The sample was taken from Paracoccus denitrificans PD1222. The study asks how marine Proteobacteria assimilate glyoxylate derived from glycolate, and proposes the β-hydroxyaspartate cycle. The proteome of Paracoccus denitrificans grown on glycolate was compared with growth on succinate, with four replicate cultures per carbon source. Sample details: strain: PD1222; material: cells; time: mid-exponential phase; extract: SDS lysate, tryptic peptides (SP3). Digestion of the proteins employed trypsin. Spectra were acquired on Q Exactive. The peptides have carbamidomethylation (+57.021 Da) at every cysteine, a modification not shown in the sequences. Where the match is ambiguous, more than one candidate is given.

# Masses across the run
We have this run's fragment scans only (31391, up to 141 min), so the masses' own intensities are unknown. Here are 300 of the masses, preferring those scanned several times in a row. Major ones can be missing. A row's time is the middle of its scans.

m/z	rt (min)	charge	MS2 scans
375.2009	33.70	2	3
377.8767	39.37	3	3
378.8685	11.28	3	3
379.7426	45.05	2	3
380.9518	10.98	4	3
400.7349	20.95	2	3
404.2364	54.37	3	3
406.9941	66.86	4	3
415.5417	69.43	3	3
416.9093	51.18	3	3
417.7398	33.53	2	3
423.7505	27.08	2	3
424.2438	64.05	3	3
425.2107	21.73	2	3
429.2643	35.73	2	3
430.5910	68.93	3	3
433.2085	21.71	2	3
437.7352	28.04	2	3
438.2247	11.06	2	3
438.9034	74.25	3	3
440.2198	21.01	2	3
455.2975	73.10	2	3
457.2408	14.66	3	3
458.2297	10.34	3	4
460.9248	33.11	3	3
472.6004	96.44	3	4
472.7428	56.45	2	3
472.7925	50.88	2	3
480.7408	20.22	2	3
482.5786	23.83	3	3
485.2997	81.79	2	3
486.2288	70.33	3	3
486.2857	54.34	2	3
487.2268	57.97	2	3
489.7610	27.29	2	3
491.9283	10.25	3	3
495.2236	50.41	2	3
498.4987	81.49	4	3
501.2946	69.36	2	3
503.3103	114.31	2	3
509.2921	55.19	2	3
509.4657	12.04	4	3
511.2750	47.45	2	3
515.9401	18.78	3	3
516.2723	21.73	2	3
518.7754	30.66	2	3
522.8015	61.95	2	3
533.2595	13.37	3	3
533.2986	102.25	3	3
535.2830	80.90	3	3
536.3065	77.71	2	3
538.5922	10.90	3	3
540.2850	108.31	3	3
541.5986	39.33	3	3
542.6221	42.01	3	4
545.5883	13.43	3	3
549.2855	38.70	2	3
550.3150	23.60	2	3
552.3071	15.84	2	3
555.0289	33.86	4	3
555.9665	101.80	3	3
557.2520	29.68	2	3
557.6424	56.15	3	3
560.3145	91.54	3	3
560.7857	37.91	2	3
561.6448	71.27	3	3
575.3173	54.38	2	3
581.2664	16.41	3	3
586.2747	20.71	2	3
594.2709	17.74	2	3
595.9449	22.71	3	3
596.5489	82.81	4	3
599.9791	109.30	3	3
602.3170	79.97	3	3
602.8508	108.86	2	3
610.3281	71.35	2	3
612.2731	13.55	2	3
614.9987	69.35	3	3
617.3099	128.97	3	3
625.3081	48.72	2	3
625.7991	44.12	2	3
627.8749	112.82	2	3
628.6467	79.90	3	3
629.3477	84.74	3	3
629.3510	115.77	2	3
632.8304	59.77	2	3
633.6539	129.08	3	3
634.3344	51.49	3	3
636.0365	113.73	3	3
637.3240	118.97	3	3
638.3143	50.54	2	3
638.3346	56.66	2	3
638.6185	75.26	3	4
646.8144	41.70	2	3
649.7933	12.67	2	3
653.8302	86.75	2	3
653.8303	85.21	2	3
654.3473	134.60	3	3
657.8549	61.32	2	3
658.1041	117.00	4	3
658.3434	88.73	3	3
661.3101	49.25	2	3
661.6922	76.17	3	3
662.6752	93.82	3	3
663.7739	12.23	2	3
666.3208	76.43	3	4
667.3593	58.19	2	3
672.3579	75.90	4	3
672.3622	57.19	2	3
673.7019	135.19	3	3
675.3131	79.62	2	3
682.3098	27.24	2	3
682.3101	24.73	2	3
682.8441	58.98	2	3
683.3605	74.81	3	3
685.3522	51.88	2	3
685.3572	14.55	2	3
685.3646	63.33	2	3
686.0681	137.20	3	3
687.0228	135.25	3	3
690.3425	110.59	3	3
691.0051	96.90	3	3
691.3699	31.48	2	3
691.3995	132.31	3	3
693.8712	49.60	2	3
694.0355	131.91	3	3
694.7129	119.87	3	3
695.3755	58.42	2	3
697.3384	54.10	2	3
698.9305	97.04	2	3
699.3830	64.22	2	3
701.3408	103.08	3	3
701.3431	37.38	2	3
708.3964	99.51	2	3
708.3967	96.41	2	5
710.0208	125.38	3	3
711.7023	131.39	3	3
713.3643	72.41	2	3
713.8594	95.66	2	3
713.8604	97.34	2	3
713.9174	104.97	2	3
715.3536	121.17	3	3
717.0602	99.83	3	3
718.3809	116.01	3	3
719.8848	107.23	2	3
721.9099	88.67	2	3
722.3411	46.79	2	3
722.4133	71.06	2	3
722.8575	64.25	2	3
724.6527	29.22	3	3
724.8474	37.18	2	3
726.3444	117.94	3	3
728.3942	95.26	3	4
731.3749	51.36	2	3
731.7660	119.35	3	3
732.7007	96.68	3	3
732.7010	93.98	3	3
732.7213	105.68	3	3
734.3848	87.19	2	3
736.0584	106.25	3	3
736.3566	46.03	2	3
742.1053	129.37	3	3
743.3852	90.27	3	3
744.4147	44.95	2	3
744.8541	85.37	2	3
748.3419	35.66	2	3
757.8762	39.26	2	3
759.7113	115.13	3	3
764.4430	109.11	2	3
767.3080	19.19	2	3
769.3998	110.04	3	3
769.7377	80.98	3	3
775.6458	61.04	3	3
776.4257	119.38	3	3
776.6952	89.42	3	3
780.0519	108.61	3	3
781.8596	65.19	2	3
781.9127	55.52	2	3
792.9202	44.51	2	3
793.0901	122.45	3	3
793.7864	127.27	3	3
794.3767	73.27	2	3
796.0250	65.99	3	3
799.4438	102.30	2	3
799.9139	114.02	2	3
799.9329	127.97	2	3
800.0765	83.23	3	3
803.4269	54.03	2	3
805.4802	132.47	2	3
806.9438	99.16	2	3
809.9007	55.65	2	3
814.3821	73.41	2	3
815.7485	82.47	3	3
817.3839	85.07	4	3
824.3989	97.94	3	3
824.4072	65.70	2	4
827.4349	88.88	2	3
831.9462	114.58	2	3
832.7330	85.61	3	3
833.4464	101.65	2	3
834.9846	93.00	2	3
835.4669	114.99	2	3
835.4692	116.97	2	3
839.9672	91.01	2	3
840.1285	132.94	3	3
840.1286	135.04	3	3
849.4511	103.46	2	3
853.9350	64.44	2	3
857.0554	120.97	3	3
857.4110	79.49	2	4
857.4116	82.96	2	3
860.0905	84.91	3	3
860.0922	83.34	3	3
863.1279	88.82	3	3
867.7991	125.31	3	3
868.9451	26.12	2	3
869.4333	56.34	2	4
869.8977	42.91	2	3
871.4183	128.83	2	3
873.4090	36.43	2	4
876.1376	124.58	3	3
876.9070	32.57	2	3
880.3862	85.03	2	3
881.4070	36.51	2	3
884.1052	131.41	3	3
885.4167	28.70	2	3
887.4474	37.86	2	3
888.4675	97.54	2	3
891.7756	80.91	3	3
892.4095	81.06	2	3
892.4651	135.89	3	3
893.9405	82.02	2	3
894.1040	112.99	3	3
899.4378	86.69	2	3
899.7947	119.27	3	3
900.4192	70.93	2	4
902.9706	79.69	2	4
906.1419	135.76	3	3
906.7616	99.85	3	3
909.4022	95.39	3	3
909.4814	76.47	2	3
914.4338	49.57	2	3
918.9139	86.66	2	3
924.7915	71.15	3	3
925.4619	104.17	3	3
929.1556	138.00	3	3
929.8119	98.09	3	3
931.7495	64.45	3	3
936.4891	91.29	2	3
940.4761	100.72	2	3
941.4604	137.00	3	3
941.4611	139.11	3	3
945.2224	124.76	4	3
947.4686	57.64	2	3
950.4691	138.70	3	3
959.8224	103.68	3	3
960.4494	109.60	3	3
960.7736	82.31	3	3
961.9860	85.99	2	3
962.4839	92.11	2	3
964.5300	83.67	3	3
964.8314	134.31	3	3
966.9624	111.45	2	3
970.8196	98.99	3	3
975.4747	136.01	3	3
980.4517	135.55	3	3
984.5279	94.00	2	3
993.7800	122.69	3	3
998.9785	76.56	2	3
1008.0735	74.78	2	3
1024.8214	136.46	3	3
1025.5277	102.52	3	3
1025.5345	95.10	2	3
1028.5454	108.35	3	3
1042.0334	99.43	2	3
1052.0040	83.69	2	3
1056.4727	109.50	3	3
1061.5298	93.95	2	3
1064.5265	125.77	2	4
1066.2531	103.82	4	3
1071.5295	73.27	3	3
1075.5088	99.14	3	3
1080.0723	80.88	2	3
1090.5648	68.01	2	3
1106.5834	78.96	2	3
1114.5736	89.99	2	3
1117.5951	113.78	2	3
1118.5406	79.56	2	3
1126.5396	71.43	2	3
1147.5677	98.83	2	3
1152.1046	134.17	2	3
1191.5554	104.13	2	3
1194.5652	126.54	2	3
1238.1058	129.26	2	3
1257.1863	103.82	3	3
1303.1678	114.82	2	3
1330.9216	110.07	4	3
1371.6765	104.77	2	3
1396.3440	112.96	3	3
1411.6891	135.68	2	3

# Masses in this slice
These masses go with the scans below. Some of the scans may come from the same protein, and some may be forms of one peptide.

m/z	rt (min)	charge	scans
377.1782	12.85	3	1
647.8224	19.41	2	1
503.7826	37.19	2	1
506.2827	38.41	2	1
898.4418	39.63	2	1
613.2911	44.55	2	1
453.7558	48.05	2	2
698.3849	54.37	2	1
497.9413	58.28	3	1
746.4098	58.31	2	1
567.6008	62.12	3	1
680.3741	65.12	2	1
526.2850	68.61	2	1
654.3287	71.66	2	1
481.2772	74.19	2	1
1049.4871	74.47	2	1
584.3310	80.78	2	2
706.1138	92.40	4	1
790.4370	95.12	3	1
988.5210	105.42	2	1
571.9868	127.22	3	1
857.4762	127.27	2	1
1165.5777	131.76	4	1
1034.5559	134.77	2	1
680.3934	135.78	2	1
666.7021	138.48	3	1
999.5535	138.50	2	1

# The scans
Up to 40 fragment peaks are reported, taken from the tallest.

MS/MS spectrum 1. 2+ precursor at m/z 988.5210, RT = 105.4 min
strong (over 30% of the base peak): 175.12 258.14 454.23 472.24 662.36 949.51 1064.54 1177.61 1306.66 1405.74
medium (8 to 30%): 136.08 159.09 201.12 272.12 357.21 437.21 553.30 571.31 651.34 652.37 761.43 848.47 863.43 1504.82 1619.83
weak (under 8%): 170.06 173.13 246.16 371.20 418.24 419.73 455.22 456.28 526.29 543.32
Peptide: SLGVDVVELDTSVPFTAAR
Confidence: confident
From: Glycosyl transferase, family 2 (Pden_0316, A1AYT6)
Peak labels:
- y1, 175.12
- y2, 246.16
- y4, 418.24
- y6, 662.36
- y7, 761.43
- y8, 848.47
- y9, 949.51
- y10, 1064.54
- y11, 1177.61
- y12, 1306.66
- y13, 1405.74
- y14, 1504.82
- y15, 1619.83
- b2, 201.12
- b3, 258.14
- b4, 357.21
- b5, 472.24
- b6, 571.31
- b5-H2O, 454.23
- b6-H2O, 553.30
- b7-H2O, 652.37
- a2, 173.13
- a6, 543.32
- internal-GVD, 272.12

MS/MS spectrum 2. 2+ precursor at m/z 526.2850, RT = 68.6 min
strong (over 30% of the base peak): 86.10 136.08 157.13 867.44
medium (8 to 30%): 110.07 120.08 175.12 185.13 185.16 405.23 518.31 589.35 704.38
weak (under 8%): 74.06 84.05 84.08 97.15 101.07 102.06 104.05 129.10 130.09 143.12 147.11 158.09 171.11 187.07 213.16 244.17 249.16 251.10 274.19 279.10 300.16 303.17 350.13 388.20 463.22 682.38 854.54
Peptide: AIYDAIMVR
Confidence: confident
From: Pyruvate dehydrogenase complex repressor (Pden_2929, A1B669)
Peak labels:
- y1, 175.12
- y2, 274.19
- y3, 405.23
- y4, 518.31
- y5, 589.35
- y6, 704.38
- y7, 867.44
- b2, 185.13
- b4, 463.22
- y1-NH3, 158.09
- y3-NH3, 388.20
- a2, 157.13
- internal-DA, 187.07
- internal-YD-CO, 251.10
- internal-YD, 279.10
- internal-DAI, 300.16
- internal-YDA, 350.13
- immonium L/I, 86.10
- immonium M, 104.05
- immonium Y, 136.08

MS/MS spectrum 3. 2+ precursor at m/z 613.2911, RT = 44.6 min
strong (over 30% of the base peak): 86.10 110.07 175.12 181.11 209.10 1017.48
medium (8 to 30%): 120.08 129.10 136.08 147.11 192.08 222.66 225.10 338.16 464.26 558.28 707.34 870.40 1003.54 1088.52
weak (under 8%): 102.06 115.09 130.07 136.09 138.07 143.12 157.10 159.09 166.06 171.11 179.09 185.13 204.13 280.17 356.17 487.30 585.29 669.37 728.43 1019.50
Peptide: HAFYQDFAAR
Confidence: confident
From: Transcriptional regulator, LacI family (Pden_1685, A1B2N8)
Peak labels:
- y1, 175.12
- y4, 464.26
- y6, 707.34
- y7, 870.40
- y8, 1017.48
- y9, 1088.52
- b2, 209.10
- b3, 356.17
- b3-H2O, 338.16
- a2, 181.11
- immonium H, 110.07
- immonium F, 120.08
- immonium Y, 136.08

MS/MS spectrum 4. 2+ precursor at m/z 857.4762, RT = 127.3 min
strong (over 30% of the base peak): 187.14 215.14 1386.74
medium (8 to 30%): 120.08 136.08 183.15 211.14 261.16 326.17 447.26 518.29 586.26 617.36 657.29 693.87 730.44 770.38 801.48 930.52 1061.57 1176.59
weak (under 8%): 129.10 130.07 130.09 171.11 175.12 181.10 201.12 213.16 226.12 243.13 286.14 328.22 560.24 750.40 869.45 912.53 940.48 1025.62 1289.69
Peptide: TLLPLDMEAIVASVNK
Confidence: confident
From: 3-methyl-2-oxobutanoate dehydrogenase (2-methylpropanoyl-transferring) (Pden_4758, A1BBC5)
Peak labels:
- y2, 261.16
- y4, 447.26
- y5, 518.29
- y6, 617.36
- y7, 730.44
- y8, 801.48
- y9, 930.52
- y10, 1061.57
- y11, 1176.59
- y12, 1289.69
- y13, 1386.74
- y13++, 693.87
- y14++, 750.40
- b2, 215.14
- b3, 328.22
- y1-H2O, 129.10
- y1-NH3, 130.09
- a2, 187.14
- internal-VA, 171.11
- internal-LP-CO, 183.15
- internal-LP, 211.14
- internal-IV, 213.16
- internal-PLD, 326.17
- internal-PLDME, 586.26
- internal-PLDMEA, 657.29

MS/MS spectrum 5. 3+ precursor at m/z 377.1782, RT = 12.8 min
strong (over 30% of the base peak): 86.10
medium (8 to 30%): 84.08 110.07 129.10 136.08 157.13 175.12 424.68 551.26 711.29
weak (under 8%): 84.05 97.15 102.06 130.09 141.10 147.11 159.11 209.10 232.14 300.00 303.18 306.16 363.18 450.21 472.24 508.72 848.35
Peptide: LPAHCTSMGR
Confidence: confident
From: Transcriptional regulator, IclR family (Pden_5019, A1BC35)
Peak labels:
- y1, 175.12
- y2, 232.14
- y3, 363.18
- y4, 450.21
- y5, 551.26
- y6, 711.29
- y7, 848.35
- y7++, 424.68
- y9++, 508.72
- internal-AH, 209.10
- internal-PAH, 306.16
- immonium L/I, 86.10
- immonium H, 110.07

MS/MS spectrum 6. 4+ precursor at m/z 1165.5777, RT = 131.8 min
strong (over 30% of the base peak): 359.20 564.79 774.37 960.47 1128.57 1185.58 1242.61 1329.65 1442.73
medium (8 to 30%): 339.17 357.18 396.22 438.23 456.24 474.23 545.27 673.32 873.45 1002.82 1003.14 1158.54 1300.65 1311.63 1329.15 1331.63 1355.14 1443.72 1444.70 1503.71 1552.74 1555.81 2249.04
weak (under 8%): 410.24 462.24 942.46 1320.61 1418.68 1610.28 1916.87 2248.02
Peptide: FTDEEIDEIDLEAPNLIPNCVATILYQSRPELSRMEPANR
Confidence: possible
From: UPF0149 family protein (DI616_17645, A0A533I4Q1), if the peptide is right
Peak labels:
- y7, 873.45
- y8, 960.47
- y8-H2O, 942.46
- y10-NH3, 1185.58

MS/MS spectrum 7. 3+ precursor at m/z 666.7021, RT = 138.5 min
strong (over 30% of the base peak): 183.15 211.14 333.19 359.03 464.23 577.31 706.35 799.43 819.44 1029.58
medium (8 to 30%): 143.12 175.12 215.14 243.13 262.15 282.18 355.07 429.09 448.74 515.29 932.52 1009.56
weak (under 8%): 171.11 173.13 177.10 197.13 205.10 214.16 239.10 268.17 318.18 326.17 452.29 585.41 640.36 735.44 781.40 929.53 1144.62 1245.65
Peptide: VAPLATSITDPLIELMASR
Confidence: confident
From: Pyruvate dehydrogenase complex repressor (Pden_2929, A1B669)
Peak labels:
- y1, 175.12
- y2, 262.15
- y3, 333.19
- y4, 464.23
- y5, 577.31
- y6, 706.35
- y7, 819.44
- y8, 932.52
- y9, 1029.58
- y9++, 515.29
- y11, 1245.65
- b2, 171.11
- b3, 268.17
- b5, 452.29
- b7, 640.36
- b8-H2O, 735.44
- a2, 143.12
- internal-PL-CO, 183.15
- internal-IT-H2O, 197.13
- internal-PL, 211.14
- internal-IT, 215.14
- internal-IE, 243.13
- internal-APL, 282.18
- internal-DPL, 326.17

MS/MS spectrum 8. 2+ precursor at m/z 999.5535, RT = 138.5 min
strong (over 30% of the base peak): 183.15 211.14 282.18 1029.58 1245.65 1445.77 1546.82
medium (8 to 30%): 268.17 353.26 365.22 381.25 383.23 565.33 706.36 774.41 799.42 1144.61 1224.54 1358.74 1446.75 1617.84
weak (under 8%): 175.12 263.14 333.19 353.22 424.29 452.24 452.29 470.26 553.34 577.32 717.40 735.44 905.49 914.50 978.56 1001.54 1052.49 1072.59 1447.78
Same neutral mass as scan 7, at another charge and at about the same time. The peaks in common include scan 7's b3, b5, y1, y3, y5, y6, y9 and y11.
Peptide: VAPLATSITDPLIELMASR
Confidence: confident
From: Pyruvate dehydrogenase complex repressor (Pden_2929, A1B669)
Peak labels:
- y1, 175.12
- y3, 333.19
- y5, 577.32
- y6, 706.36
- y9, 1029.58
- y10, 1144.61
- y11, 1245.65
- y12, 1358.74
- y13, 1445.77
- y14, 1546.82
- y15, 1617.84
- y17++, 914.50
- b3, 268.17
- b4, 381.25
- b5, 452.29
- b6, 553.34
- y17-H2O++, 905.49
- b8-H2O, 735.44
- a4, 353.26
- a5, 424.29
- internal-PL-CO, 183.15
- internal-PL, 211.14
- internal-APL, 282.18
- internal-APLA, 353.22
- internal-PLAT, 383.23
- internal-PLATS, 470.26

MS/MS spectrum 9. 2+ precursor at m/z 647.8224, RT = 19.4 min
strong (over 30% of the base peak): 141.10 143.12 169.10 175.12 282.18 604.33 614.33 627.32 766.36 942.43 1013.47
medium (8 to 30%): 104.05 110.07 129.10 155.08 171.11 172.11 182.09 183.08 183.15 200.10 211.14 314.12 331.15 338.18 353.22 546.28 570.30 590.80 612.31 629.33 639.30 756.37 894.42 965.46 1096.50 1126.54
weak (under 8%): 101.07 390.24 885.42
Peptide: APIAGEEGPGPSGR
Confidence: confident
From: Transcriptional regulator, LysR family (Pden_1173, A1B184)
Peak labels:
- y1, 175.12
- y6, 570.30
- y7, 627.32
- y8, 756.37
- y9, 885.42
- y10, 942.43
- y11, 1013.47
- y12, 1126.54
- y13++, 612.31
- b2, 169.10
- b3, 282.18
- b4, 353.22
- a2, 141.10
- internal-GP, 155.08
- internal-PI-CO, 183.15
- internal-PI, 211.14

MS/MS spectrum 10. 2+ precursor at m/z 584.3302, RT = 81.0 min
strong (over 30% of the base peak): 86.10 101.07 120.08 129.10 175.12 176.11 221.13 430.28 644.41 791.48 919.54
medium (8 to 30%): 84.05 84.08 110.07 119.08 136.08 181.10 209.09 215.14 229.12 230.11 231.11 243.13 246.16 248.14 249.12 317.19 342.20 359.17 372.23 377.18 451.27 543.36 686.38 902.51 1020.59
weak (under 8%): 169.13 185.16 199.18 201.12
Peptide: FTQFTLLAAR
Confidence: confident
From: Nodulation protein E (Pden_1243, A1B1F4)
Peak labels:
- y1, 175.12
- y2, 246.16
- y3, 317.19
- y4, 430.28
- y5, 543.36
- y6, 644.41
- y7, 791.48
- y8, 919.54
- y9, 1020.59
- b2, 249.12
- b3, 377.18
- y8-NH3, 902.51
- y8-H2O++, 451.27
- b2-H2O, 231.11
- b3-H2O, 359.17
- a2, 221.13
- internal-TL, 215.14
- internal-TQ, 230.11
- immonium Q-NH3, 84.05
- immonium L/I, 86.10
- immonium Q, 101.07
- immonium F, 120.08

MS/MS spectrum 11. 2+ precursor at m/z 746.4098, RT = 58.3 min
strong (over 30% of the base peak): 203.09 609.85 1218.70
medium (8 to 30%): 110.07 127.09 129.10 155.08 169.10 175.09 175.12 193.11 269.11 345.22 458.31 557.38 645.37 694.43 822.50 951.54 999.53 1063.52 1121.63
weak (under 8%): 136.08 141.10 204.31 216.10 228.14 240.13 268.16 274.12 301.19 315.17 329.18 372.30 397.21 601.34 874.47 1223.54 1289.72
Peptide: AMAPGLEQHVIGIR
Confidence: probable
Peak labels:
- y1, 175.12
- y3, 345.22
- y4, 458.31
- y5, 557.38
- y6, 694.43
- y7, 822.50
- y8, 951.54
- y10, 1121.63
- y11, 1218.70
- y11++, 609.85
- y12, 1289.72
- y12++, 645.37
- b2, 203.09
- b3, 274.12
- y11-NH3++, 601.34
- a2, 175.09
- internal-PG-CO, 127.09
- internal-AP-CO, 141.10
- internal-PG, 155.08
- internal-AP, 169.10
- internal-PGL, 268.16
- internal-PGLE, 397.21
- immonium H, 110.07

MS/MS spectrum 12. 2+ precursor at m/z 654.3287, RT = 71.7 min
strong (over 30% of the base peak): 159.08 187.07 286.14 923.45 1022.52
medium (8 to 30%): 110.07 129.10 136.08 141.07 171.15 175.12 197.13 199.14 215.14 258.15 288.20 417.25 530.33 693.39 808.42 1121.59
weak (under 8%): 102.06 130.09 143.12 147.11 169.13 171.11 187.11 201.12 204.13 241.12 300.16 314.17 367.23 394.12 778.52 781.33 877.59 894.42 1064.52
Peptide: GEVVDDYLELR
Confidence: confident
From: Pyruvate dehydrogenase complex repressor (Pden_2929, A1B669)
Peak labels:
- y1, 175.12
- y2, 288.20
- y3, 417.25
- y4, 530.33
- y5, 693.39
- y6, 808.42
- y7, 923.45
- y8, 1022.52
- y9, 1121.59
- b2, 187.07
- b3, 286.14
- a2, 159.08
- a3, 258.15
- internal-VV-CO, 171.15
- internal-VV, 199.14
- internal-VVD, 314.17
- internal-DDY, 394.12
- immonium E, 102.06
- immonium Y, 136.08

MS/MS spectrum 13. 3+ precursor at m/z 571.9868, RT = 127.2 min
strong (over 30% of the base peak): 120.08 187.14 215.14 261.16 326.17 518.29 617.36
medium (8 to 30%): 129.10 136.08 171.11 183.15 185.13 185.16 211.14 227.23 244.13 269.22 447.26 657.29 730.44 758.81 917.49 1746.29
Same neutral mass as scan 4, at another charge and at about the same time. The peaks in common include that scan's b2, y2, y4, y5, y6 and y7.
Peptide: TLLPLDMEAIVASVNK
Confidence: probable
From: 3-methyl-2-oxobutanoate dehydrogenase (2-methylpropanoyl-transferring) (Pden_4758, A1BBC5)
Peak labels:
- y2, 261.16
- y4, 447.26
- y5, 518.29
- y6, 617.36
- y7, 730.44
- b2, 215.14
- y1-H2O, 129.10
- y2-NH3, 244.13
- a2, 187.14
- internal-VA, 171.11
- internal-LP-CO, 183.15
- internal-AI, 185.13
- internal-LP, 211.14
- internal-PLD, 326.17
- internal-PLDMEA, 657.29

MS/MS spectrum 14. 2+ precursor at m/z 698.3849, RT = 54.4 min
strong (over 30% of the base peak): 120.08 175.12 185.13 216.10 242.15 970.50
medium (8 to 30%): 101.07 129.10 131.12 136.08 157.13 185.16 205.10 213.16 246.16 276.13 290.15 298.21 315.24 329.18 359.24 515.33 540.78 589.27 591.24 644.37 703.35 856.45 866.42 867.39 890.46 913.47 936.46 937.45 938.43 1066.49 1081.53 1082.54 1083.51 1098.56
Peptide: LALQGGPDEGVIAR
Confidence: confident
From: Anhydro-N-acetylmuramic acid kinase (Pden_1912, A1B3B2)
Peak labels:
- y1, 175.12
- y2, 246.16
- y3, 359.24
- y5, 515.33
- y6, 644.37
- y8, 856.45
- y9, 913.47
- y10, 970.50
- y11, 1098.56
- b2, 185.13
- b3, 298.21
- y11-NH3, 1081.53
- y11-H2O++, 540.78
- a2, 157.13
- internal-VI-CO, 185.16
- internal-VI, 213.16
- internal-LQ, 242.15
- immonium Q, 101.07

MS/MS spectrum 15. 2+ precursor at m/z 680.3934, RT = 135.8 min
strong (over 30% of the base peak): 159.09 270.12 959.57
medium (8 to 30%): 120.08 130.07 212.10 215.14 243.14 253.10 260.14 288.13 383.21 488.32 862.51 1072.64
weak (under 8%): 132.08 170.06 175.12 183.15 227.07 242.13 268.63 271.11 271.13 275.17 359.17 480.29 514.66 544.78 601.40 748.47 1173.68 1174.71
Peptide: WTLPNFLTVLR
Confidence: confident
From: CDP-diacylglycerol--glycerol-3-phosphate 3-phosphatidyltransferase (Pden_2342, A1B4I9)
Peak labels:
- y1, 175.12
- y4, 488.32
- y5, 601.40
- y6, 748.47
- y7, 862.51
- y8, 959.57
- y8++, 480.29
- y9, 1072.64
- y10, 1173.68
- b2, 288.13
- b2-H2O, 270.12
- b3-H2O, 383.21
- a2, 260.14
- internal-PN, 212.10
- internal-TL, 215.14
- internal-PNF, 359.17
- immonium F, 120.08
- immonium W, 159.09

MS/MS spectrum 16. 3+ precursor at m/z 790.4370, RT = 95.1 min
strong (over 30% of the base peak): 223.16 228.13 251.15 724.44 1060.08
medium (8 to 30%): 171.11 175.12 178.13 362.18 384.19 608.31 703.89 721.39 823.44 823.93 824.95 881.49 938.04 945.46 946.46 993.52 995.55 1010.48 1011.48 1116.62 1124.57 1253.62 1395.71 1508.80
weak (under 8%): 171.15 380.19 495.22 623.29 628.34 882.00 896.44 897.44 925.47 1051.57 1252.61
Peptide: HIEDLILEGSLRPGDPLLPER
Confidence: probable
From: Pyruvate dehydrogenase complex repressor (Pden_2929, A1B669)
Peak labels:
- y1, 175.12
- y6, 724.44
- y13++, 703.89
- y15++, 824.95
- y16++, 881.49
- y17++, 938.04
- y18++, 995.55
- y19++, 1060.08
- y20++, 1116.62
- b2, 251.15
- b3, 380.19
- b4, 495.22
- b5, 608.31
- b6, 721.39
- b15++, 823.44
- y3-NH3, 384.19
- y19-NH3++, 1051.57
- b3-H2O, 362.18
- a2, 223.16

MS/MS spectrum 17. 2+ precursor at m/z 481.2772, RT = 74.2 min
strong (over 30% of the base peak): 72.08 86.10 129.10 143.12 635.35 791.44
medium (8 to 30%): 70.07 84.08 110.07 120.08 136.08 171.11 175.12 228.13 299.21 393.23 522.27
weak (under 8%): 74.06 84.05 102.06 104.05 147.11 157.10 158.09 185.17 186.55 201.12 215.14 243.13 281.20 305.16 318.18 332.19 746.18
Peptide: GLGVIEAFR
Confidence: confident
From: Transcriptional regulator, IclR family (Pden_5019, A1BC35)
Peak labels:
- y1, 175.12
- y3, 393.23
- y4, 522.27
- y5, 635.35
- y5++, 318.18
- y7, 791.44
- b2, 171.11
- b3, 228.13
- y1-NH3, 158.09
- y2-NH3, 305.16
- a2, 143.12
- internal-GV-CO, 129.10
- internal-GV, 157.10
- internal-IE-CO, 215.14
- internal-IE, 243.13
- immonium V, 72.08
- immonium E-H2O, 84.05
- immonium L/I, 86.10
- immonium E, 102.06
- immonium F, 120.08

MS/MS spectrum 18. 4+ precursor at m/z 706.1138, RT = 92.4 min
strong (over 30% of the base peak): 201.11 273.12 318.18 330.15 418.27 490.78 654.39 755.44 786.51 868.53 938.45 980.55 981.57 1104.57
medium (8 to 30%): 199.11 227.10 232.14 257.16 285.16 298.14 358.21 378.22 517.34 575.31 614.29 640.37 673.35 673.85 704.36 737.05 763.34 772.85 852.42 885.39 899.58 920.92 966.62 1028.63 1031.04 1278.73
Peptide: MPTGGGIFGGQTHSQSPEALLTHVTGLK
Confidence: probable
From: 3-methyl-2-oxobutanoate dehydrogenase (2-methylpropanoyl-transferring) (Pden_4758, A1BBC5)
Peak labels:
- y4, 418.27
- y5, 517.34
- y6, 654.39
- y7, 755.44
- y7++, 378.22
- y8, 868.53
- y12, 1278.73
- y20++, 1031.04
- y21++, 1104.57
- b3, 330.15
- b7, 614.29
- b18++, 885.39
- b19++, 920.92
- b16-H2O++, 763.34
- a2, 201.11
- internal-PT, 199.11
- internal-PE, 227.10
- internal-TGGG, 273.12
- internal-GGGI, 285.16
- internal-PEA, 298.14
- internal-GIF, 318.18

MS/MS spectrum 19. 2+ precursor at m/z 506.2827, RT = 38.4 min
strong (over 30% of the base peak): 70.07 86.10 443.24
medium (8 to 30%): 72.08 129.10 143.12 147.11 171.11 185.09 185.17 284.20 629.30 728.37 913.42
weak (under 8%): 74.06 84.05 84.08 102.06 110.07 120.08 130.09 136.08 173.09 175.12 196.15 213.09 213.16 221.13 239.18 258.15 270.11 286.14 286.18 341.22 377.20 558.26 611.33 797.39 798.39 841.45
Peptide: GLIVADPGGGR
Confidence: confident
From: Pyruvate dehydrogenase complex repressor (Pden_2929, A1B669)
Peak labels:
- y1, 175.12
- y5, 443.24
- y6, 558.26
- y7, 629.30
- y8, 728.37
- y9, 841.45
- b2, 171.11
- b3, 284.20
- a2, 143.12
- internal-DP-CO, 185.09
- internal-IV-CO, 185.17
- internal-DP, 213.09
- internal-IV, 213.16
- internal-DPG, 270.11
- internal-VAD, 286.14
- immonium P, 70.07
- immonium V, 72.08
- immonium L/I, 86.10

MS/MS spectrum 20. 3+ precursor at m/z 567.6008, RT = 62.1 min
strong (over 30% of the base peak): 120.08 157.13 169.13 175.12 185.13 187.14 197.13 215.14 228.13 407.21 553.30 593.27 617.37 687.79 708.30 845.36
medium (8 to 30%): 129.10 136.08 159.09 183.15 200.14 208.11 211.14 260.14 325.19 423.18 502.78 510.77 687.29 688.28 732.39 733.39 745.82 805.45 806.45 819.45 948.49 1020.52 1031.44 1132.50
Peptide: LPVQMTWHDADMTR
Confidence: confident
From: Glycosyl transferase, family 2 (Pden_0316, A1AYT6)
Peak labels:
- y1, 175.12
- y3, 407.21
- y5, 593.27
- y6, 708.30
- y7, 845.36
- y7++, 423.18
- y8, 1031.44
- y9, 1132.50
- b2, 211.14
- y11-H2O++, 687.29
- y11-NH3++, 687.79
- a2, 183.15
- internal-PVQ, 325.19
- immonium W, 159.09

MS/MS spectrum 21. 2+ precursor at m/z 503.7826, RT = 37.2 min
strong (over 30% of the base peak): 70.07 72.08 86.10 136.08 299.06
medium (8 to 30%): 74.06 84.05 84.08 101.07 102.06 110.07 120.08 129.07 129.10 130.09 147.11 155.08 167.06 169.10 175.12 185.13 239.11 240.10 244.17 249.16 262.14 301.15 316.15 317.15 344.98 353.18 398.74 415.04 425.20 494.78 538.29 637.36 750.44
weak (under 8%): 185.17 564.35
Peptide: QQIVLYDK
Confidence: confident
From: Nodulation protein E (Pden_1243, A1B1F4)
Peak labels:
- y1, 147.11
- y2, 262.14
- y3, 425.20
- y4, 538.29
- y5, 637.36
- y6, 750.44
- y1-H2O, 129.10
- y1-NH3, 130.09
- b2-H2O, 239.11
- b2-NH3, 240.10
- b3-NH3, 353.18
- b5-H2O, 564.35
- a1, 101.07
- prec-H2O++, 494.78
- immonium V, 72.08
- immonium Q-NH3, 84.05
- immonium K-NH3, 84.08
- immonium L/I, 86.10
- immonium Y, 136.08

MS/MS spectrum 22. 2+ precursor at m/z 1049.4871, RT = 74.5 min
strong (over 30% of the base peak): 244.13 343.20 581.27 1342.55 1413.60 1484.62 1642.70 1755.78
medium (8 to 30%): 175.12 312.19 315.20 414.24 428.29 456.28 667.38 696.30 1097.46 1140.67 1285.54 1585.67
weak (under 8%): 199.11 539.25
Peptide: SGVVLGTAAGGMNTWDENYR
Confidence: confident
From: Nodulation protein E (Pden_1243, A1B1F4)
Peak labels:
- y1, 175.12
- y4, 581.27
- y5, 696.30
- y8, 1097.46
- y10, 1285.54
- y11, 1342.55
- y12, 1413.60
- y13, 1484.62
- y14, 1585.67
- y15, 1642.70
- y16, 1755.78
- b3, 244.13
- b4, 343.20
- b5, 456.28
- b8-H2O, 667.38
- a4, 315.20
- a5, 428.29

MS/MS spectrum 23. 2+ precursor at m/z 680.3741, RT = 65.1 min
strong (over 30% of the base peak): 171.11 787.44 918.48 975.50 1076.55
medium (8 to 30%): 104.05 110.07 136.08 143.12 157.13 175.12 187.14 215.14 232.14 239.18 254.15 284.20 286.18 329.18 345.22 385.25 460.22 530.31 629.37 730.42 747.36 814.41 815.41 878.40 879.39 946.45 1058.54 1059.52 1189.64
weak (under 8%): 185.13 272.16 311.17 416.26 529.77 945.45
Peptide: VAITGMGTVNALGR
Confidence: confident
From: Nodulation protein E (Pden_1243, A1B1F4)
Peak labels:
- y1, 175.12
- y2, 232.14
- y3, 345.22
- y4, 416.26
- y5, 530.31
- y6, 629.37
- y7, 730.42
- y8, 787.44
- y9, 918.48
- y10, 975.50
- y11, 1076.55
- y12, 1189.64
- b2, 171.11
- b3, 284.20
- b4, 385.25
- y11-H2O, 1058.54
- y11-NH3, 1059.52
- y11-H2O++, 529.77
- a2, 143.12
- internal-AI-CO, 157.13
- internal-AI, 185.13
- internal-IT-CO, 187.14
- internal-IT, 215.14
- internal-ITG-H2O, 254.15
- internal-ITG, 272.16
- internal-AIT, 286.18
- immonium M, 104.05

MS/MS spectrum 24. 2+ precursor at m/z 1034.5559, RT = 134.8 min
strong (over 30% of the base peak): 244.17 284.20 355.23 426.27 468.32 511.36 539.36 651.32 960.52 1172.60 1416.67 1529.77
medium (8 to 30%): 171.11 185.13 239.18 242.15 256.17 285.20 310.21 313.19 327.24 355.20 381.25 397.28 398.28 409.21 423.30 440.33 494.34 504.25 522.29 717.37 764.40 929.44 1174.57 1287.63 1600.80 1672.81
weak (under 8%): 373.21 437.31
Peptide: GLLLAAIEDPDPVIFMEPK
Confidence: confident
From: 3-methyl-2-oxobutanoate dehydrogenase (2-methylpropanoyl-transferring) (Pden_4758, A1BBC5)
Peak labels:
- y2, 244.17
- y3, 373.21
- y4, 504.25
- y5, 651.32
- y6, 764.40
- y8, 960.52
- y10, 1172.60
- y11, 1287.63
- y12, 1416.67
- y13, 1529.77
- y14, 1600.80
- b2, 171.11
- b3, 284.20
- b4, 397.28
- b5, 468.32
- b6, 539.36
- y3-H2O, 355.20
- a5, 440.33
- a6, 511.36
- internal-LA, 185.13
- internal-LAA, 256.17
- internal-PVI, 310.21
- internal-PDPV, 409.21
- internal-PDPVI, 522.29
- internal-PVIFME, 717.37

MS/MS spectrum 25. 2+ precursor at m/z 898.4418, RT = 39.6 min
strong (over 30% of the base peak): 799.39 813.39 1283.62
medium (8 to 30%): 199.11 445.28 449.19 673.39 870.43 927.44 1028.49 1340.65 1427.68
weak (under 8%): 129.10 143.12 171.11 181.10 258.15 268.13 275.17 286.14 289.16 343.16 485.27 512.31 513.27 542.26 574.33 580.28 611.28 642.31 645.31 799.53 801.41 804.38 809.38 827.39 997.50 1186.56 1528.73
Peptide: GLPTSGPGTTGAPGPVCGGR
Confidence: confident
From: Anhydro-N-acetylmuramic acid kinase (Pden_1912, A1B3B2)
Peak labels:
- y3, 289.16
- y4, 449.19
- y6, 645.31
- y8, 799.39
- y9, 870.43
- y10, 927.44
- y11, 1028.49
- y13, 1186.56
- y14, 1283.62
- y14++, 642.31
- y15, 1340.65
- y16, 1427.68
- y17, 1528.73
- y18++, 813.39
- b2, 171.11
- b6, 513.27
- b12, 997.50
- y18-H2O++, 804.38
- a2, 143.12
- a6, 485.27
- internal-PT-H2O, 181.10
- internal-PT, 199.11
- internal-PTS-H2O, 268.13
- internal-PTS, 286.14
- internal-PTSG, 343.16

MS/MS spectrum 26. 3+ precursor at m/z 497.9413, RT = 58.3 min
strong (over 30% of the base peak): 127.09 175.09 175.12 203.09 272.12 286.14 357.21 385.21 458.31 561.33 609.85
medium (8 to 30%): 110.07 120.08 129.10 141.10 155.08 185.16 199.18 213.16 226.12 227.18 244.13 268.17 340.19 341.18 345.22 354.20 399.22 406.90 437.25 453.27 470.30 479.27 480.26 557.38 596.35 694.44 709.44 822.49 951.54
Same neutral mass as scan 11, in a different charge state and at about the same time. Recurring here: scan 11's y1, y3, y4, y5, y6, y7, y8 and y11++.
Peptide: AMAPGLEQHVIGIR
Confidence: probable
Peak labels:
- y1, 175.12
- y3, 345.22
- y4, 458.31
- y5, 557.38
- y6, 694.44
- y7, 822.49
- y8, 951.54
- y10++, 561.33
- y11++, 609.85
- y11+++, 406.90
- b2, 203.09
- a2, 175.09
- internal-APG, 226.12
- internal-PGL, 268.17
- immonium H, 110.07

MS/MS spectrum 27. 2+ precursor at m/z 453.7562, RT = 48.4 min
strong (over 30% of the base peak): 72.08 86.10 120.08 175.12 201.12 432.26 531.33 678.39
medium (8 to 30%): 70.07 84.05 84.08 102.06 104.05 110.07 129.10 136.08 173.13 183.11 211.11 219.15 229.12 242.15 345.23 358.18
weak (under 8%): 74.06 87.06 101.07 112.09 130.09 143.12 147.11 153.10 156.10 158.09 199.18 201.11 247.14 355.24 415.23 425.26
Peptide: EVFVSGLR
Confidence: confident
From: CDP-diacylglycerol--glycerol-3-phosphate 3-phosphatidyltransferase (Pden_2342, A1B4I9)
Peak labels:
- y1, 175.12
- y3, 345.23
- y4, 432.26
- y5, 531.33
- y6, 678.39
- b2, 229.12
- y1-NH3, 158.09
- y4-NH3, 415.23
- b2-H2O, 211.11
- b3-H2O, 358.18
- a1, 102.06
- a2, 201.12
- internal-VF-CO, 219.15
- internal-VF, 247.14
- immonium V, 72.08
- immonium E-H2O, 84.05
- immonium L/I, 86.10
- immonium R-NH3, 112.09
- immonium F, 120.08

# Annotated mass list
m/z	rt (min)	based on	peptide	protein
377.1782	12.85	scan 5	LPAHCTSMGR	Transcriptional regulator, IclR family (A1BC35)
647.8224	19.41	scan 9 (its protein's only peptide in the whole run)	APIAGEEGPGPSGR	Transcriptional regulator, LysR family (A1B184) (rests on one peptide)
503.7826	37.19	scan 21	QQIVLYDK	Nodulation protein E (A1B1F4)
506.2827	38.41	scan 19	GLIVADPGGGR	Pyruvate dehydrogenase complex repressor (A1B669)
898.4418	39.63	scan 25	GLPTSGPGTTGAPGPVCGGR	Anhydro-N-acetylmuramic acid kinase (A1B3B2)
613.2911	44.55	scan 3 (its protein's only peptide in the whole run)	HAFYQDFAAR	Transcriptional regulator, LacI family (A1B2N8) (rests on one peptide)
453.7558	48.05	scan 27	EVFVSGLR	CDP-diacylglycerol--glycerol-3-phosphate 3-phosphatidyltransferase (A1B4I9)
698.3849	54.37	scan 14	LALQGGPDEGVIAR	Anhydro-N-acetylmuramic acid kinase (A1B3B2)
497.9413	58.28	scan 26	AMAPGLEQHVIGIR	-
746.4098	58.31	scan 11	AMAPGLEQHVIGIR	-
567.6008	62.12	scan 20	LPVQMTWHDADMTR	Glycosyl transferase, family 2 (A1AYT6)
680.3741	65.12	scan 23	VAITGMGTVNALGR	Nodulation protein E (A1B1F4)
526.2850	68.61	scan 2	AIYDAIMVR	Pyruvate dehydrogenase complex repressor (A1B669)
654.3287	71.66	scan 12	GEVVDDYLELR	Pyruvate dehydrogenase complex repressor (A1B669)
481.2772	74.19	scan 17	GLGVIEAFR	Transcriptional regulator, IclR family (A1BC35)
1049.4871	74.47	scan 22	SGVVLGTAAGGMNTWDENYR	Nodulation protein E (A1B1F4)
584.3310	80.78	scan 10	FTQFTLLAAR	Nodulation protein E (A1B1F4)
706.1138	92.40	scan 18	MPTGGGIFGGQTHSQSPEALLTHVTGLK	3-methyl-2-oxobutanoate dehydrogenase (2-methylpropanoyl-transferring) (A1BBC5)
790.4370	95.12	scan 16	HIEDLILEGSLRPGDPLLPER	Pyruvate dehydrogenase complex repressor (A1B669)
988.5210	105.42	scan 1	SLGVDVVELDTSVPFTAAR	Glycosyl transferase, family 2 (A1AYT6)
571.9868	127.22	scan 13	TLLPLDMEAIVASVNK	3-methyl-2-oxobutanoate dehydrogenase (2-methylpropanoyl-transferring) (A1BBC5)
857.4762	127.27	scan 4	TLLPLDMEAIVASVNK	3-methyl-2-oxobutanoate dehydrogenase (2-methylpropanoyl-transferring) (A1BBC5)
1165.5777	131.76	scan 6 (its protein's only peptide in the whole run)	FTDEEIDEIDLEAPNLIPNCVATILYQSRPELSRMEPANR (uncertain)	UPF0149 family protein (A0A533I4Q1), if the peptide is right (rests on one peptide)
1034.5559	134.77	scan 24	GLLLAAIEDPDPVIFMEPK	3-methyl-2-oxobutanoate dehydrogenase (2-methylpropanoyl-transferring) (A1BBC5)
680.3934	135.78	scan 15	WTLPNFLTVLR	CDP-diacylglycerol--glycerol-3-phosphate 3-phosphatidyltransferase (A1B4I9)
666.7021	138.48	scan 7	VAPLATSITDPLIELMASR	Pyruvate dehydrogenase complex repressor (A1B669)
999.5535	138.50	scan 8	VAPLATSITDPLIELMASR	Pyruvate dehydrogenase complex repressor (A1B669)

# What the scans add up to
- Scans 1 and 20: 2 peptides of Glycosyl transferase, family 2 (Pden_0316, A1AYT6). These scans cover residues 50-68 and 191-204 of its 320 residues.
- Scans 2, 7, 8, 12, 16 and 19: 5 peptides of Pyruvate dehydrogenase complex repressor (Pden_2929, A1B669). These scans cover residues 18-38, 62-72, 74-103 and 203-211 of its 257 residues.
- Scans 4, 13, 18 and 24: 3 peptides of 3-methyl-2-oxobutanoate dehydrogenase (2-methylpropanoyl-transferring) (Pden_4758, A1BBC5). These scans cover residues 117-144, 156-174 and 251-266 of its 338 residues.
- Scans 5 and 17: 2 peptides of Transcriptional regulator, IclR family (Pden_5019, A1BC35). These scans cover residues 14-22 and 134-143 of its 252 residues.
- Scans 10, 21, 22 and 23: 4 peptides of Nodulation protein E (Pden_1243, A1B1F4). These scans cover residues 51-64, 111-128 and 146-165 of its 449 residues.
- Scans 14 and 25: 2 peptides of Anhydro-N-acetylmuramic acid kinase (Pden_1912, A1B3B2). These scans cover residues 217-230 and 343-362 of its 369 residues.
- Scans 15 and 27: 2 peptides of CDP-diacylglycerol--glycerol-3-phosphate 3-phosphatidyltransferase (Pden_2342, A1B4I9). These scans cover residues 3-13 and 104-111 of its 209 residues.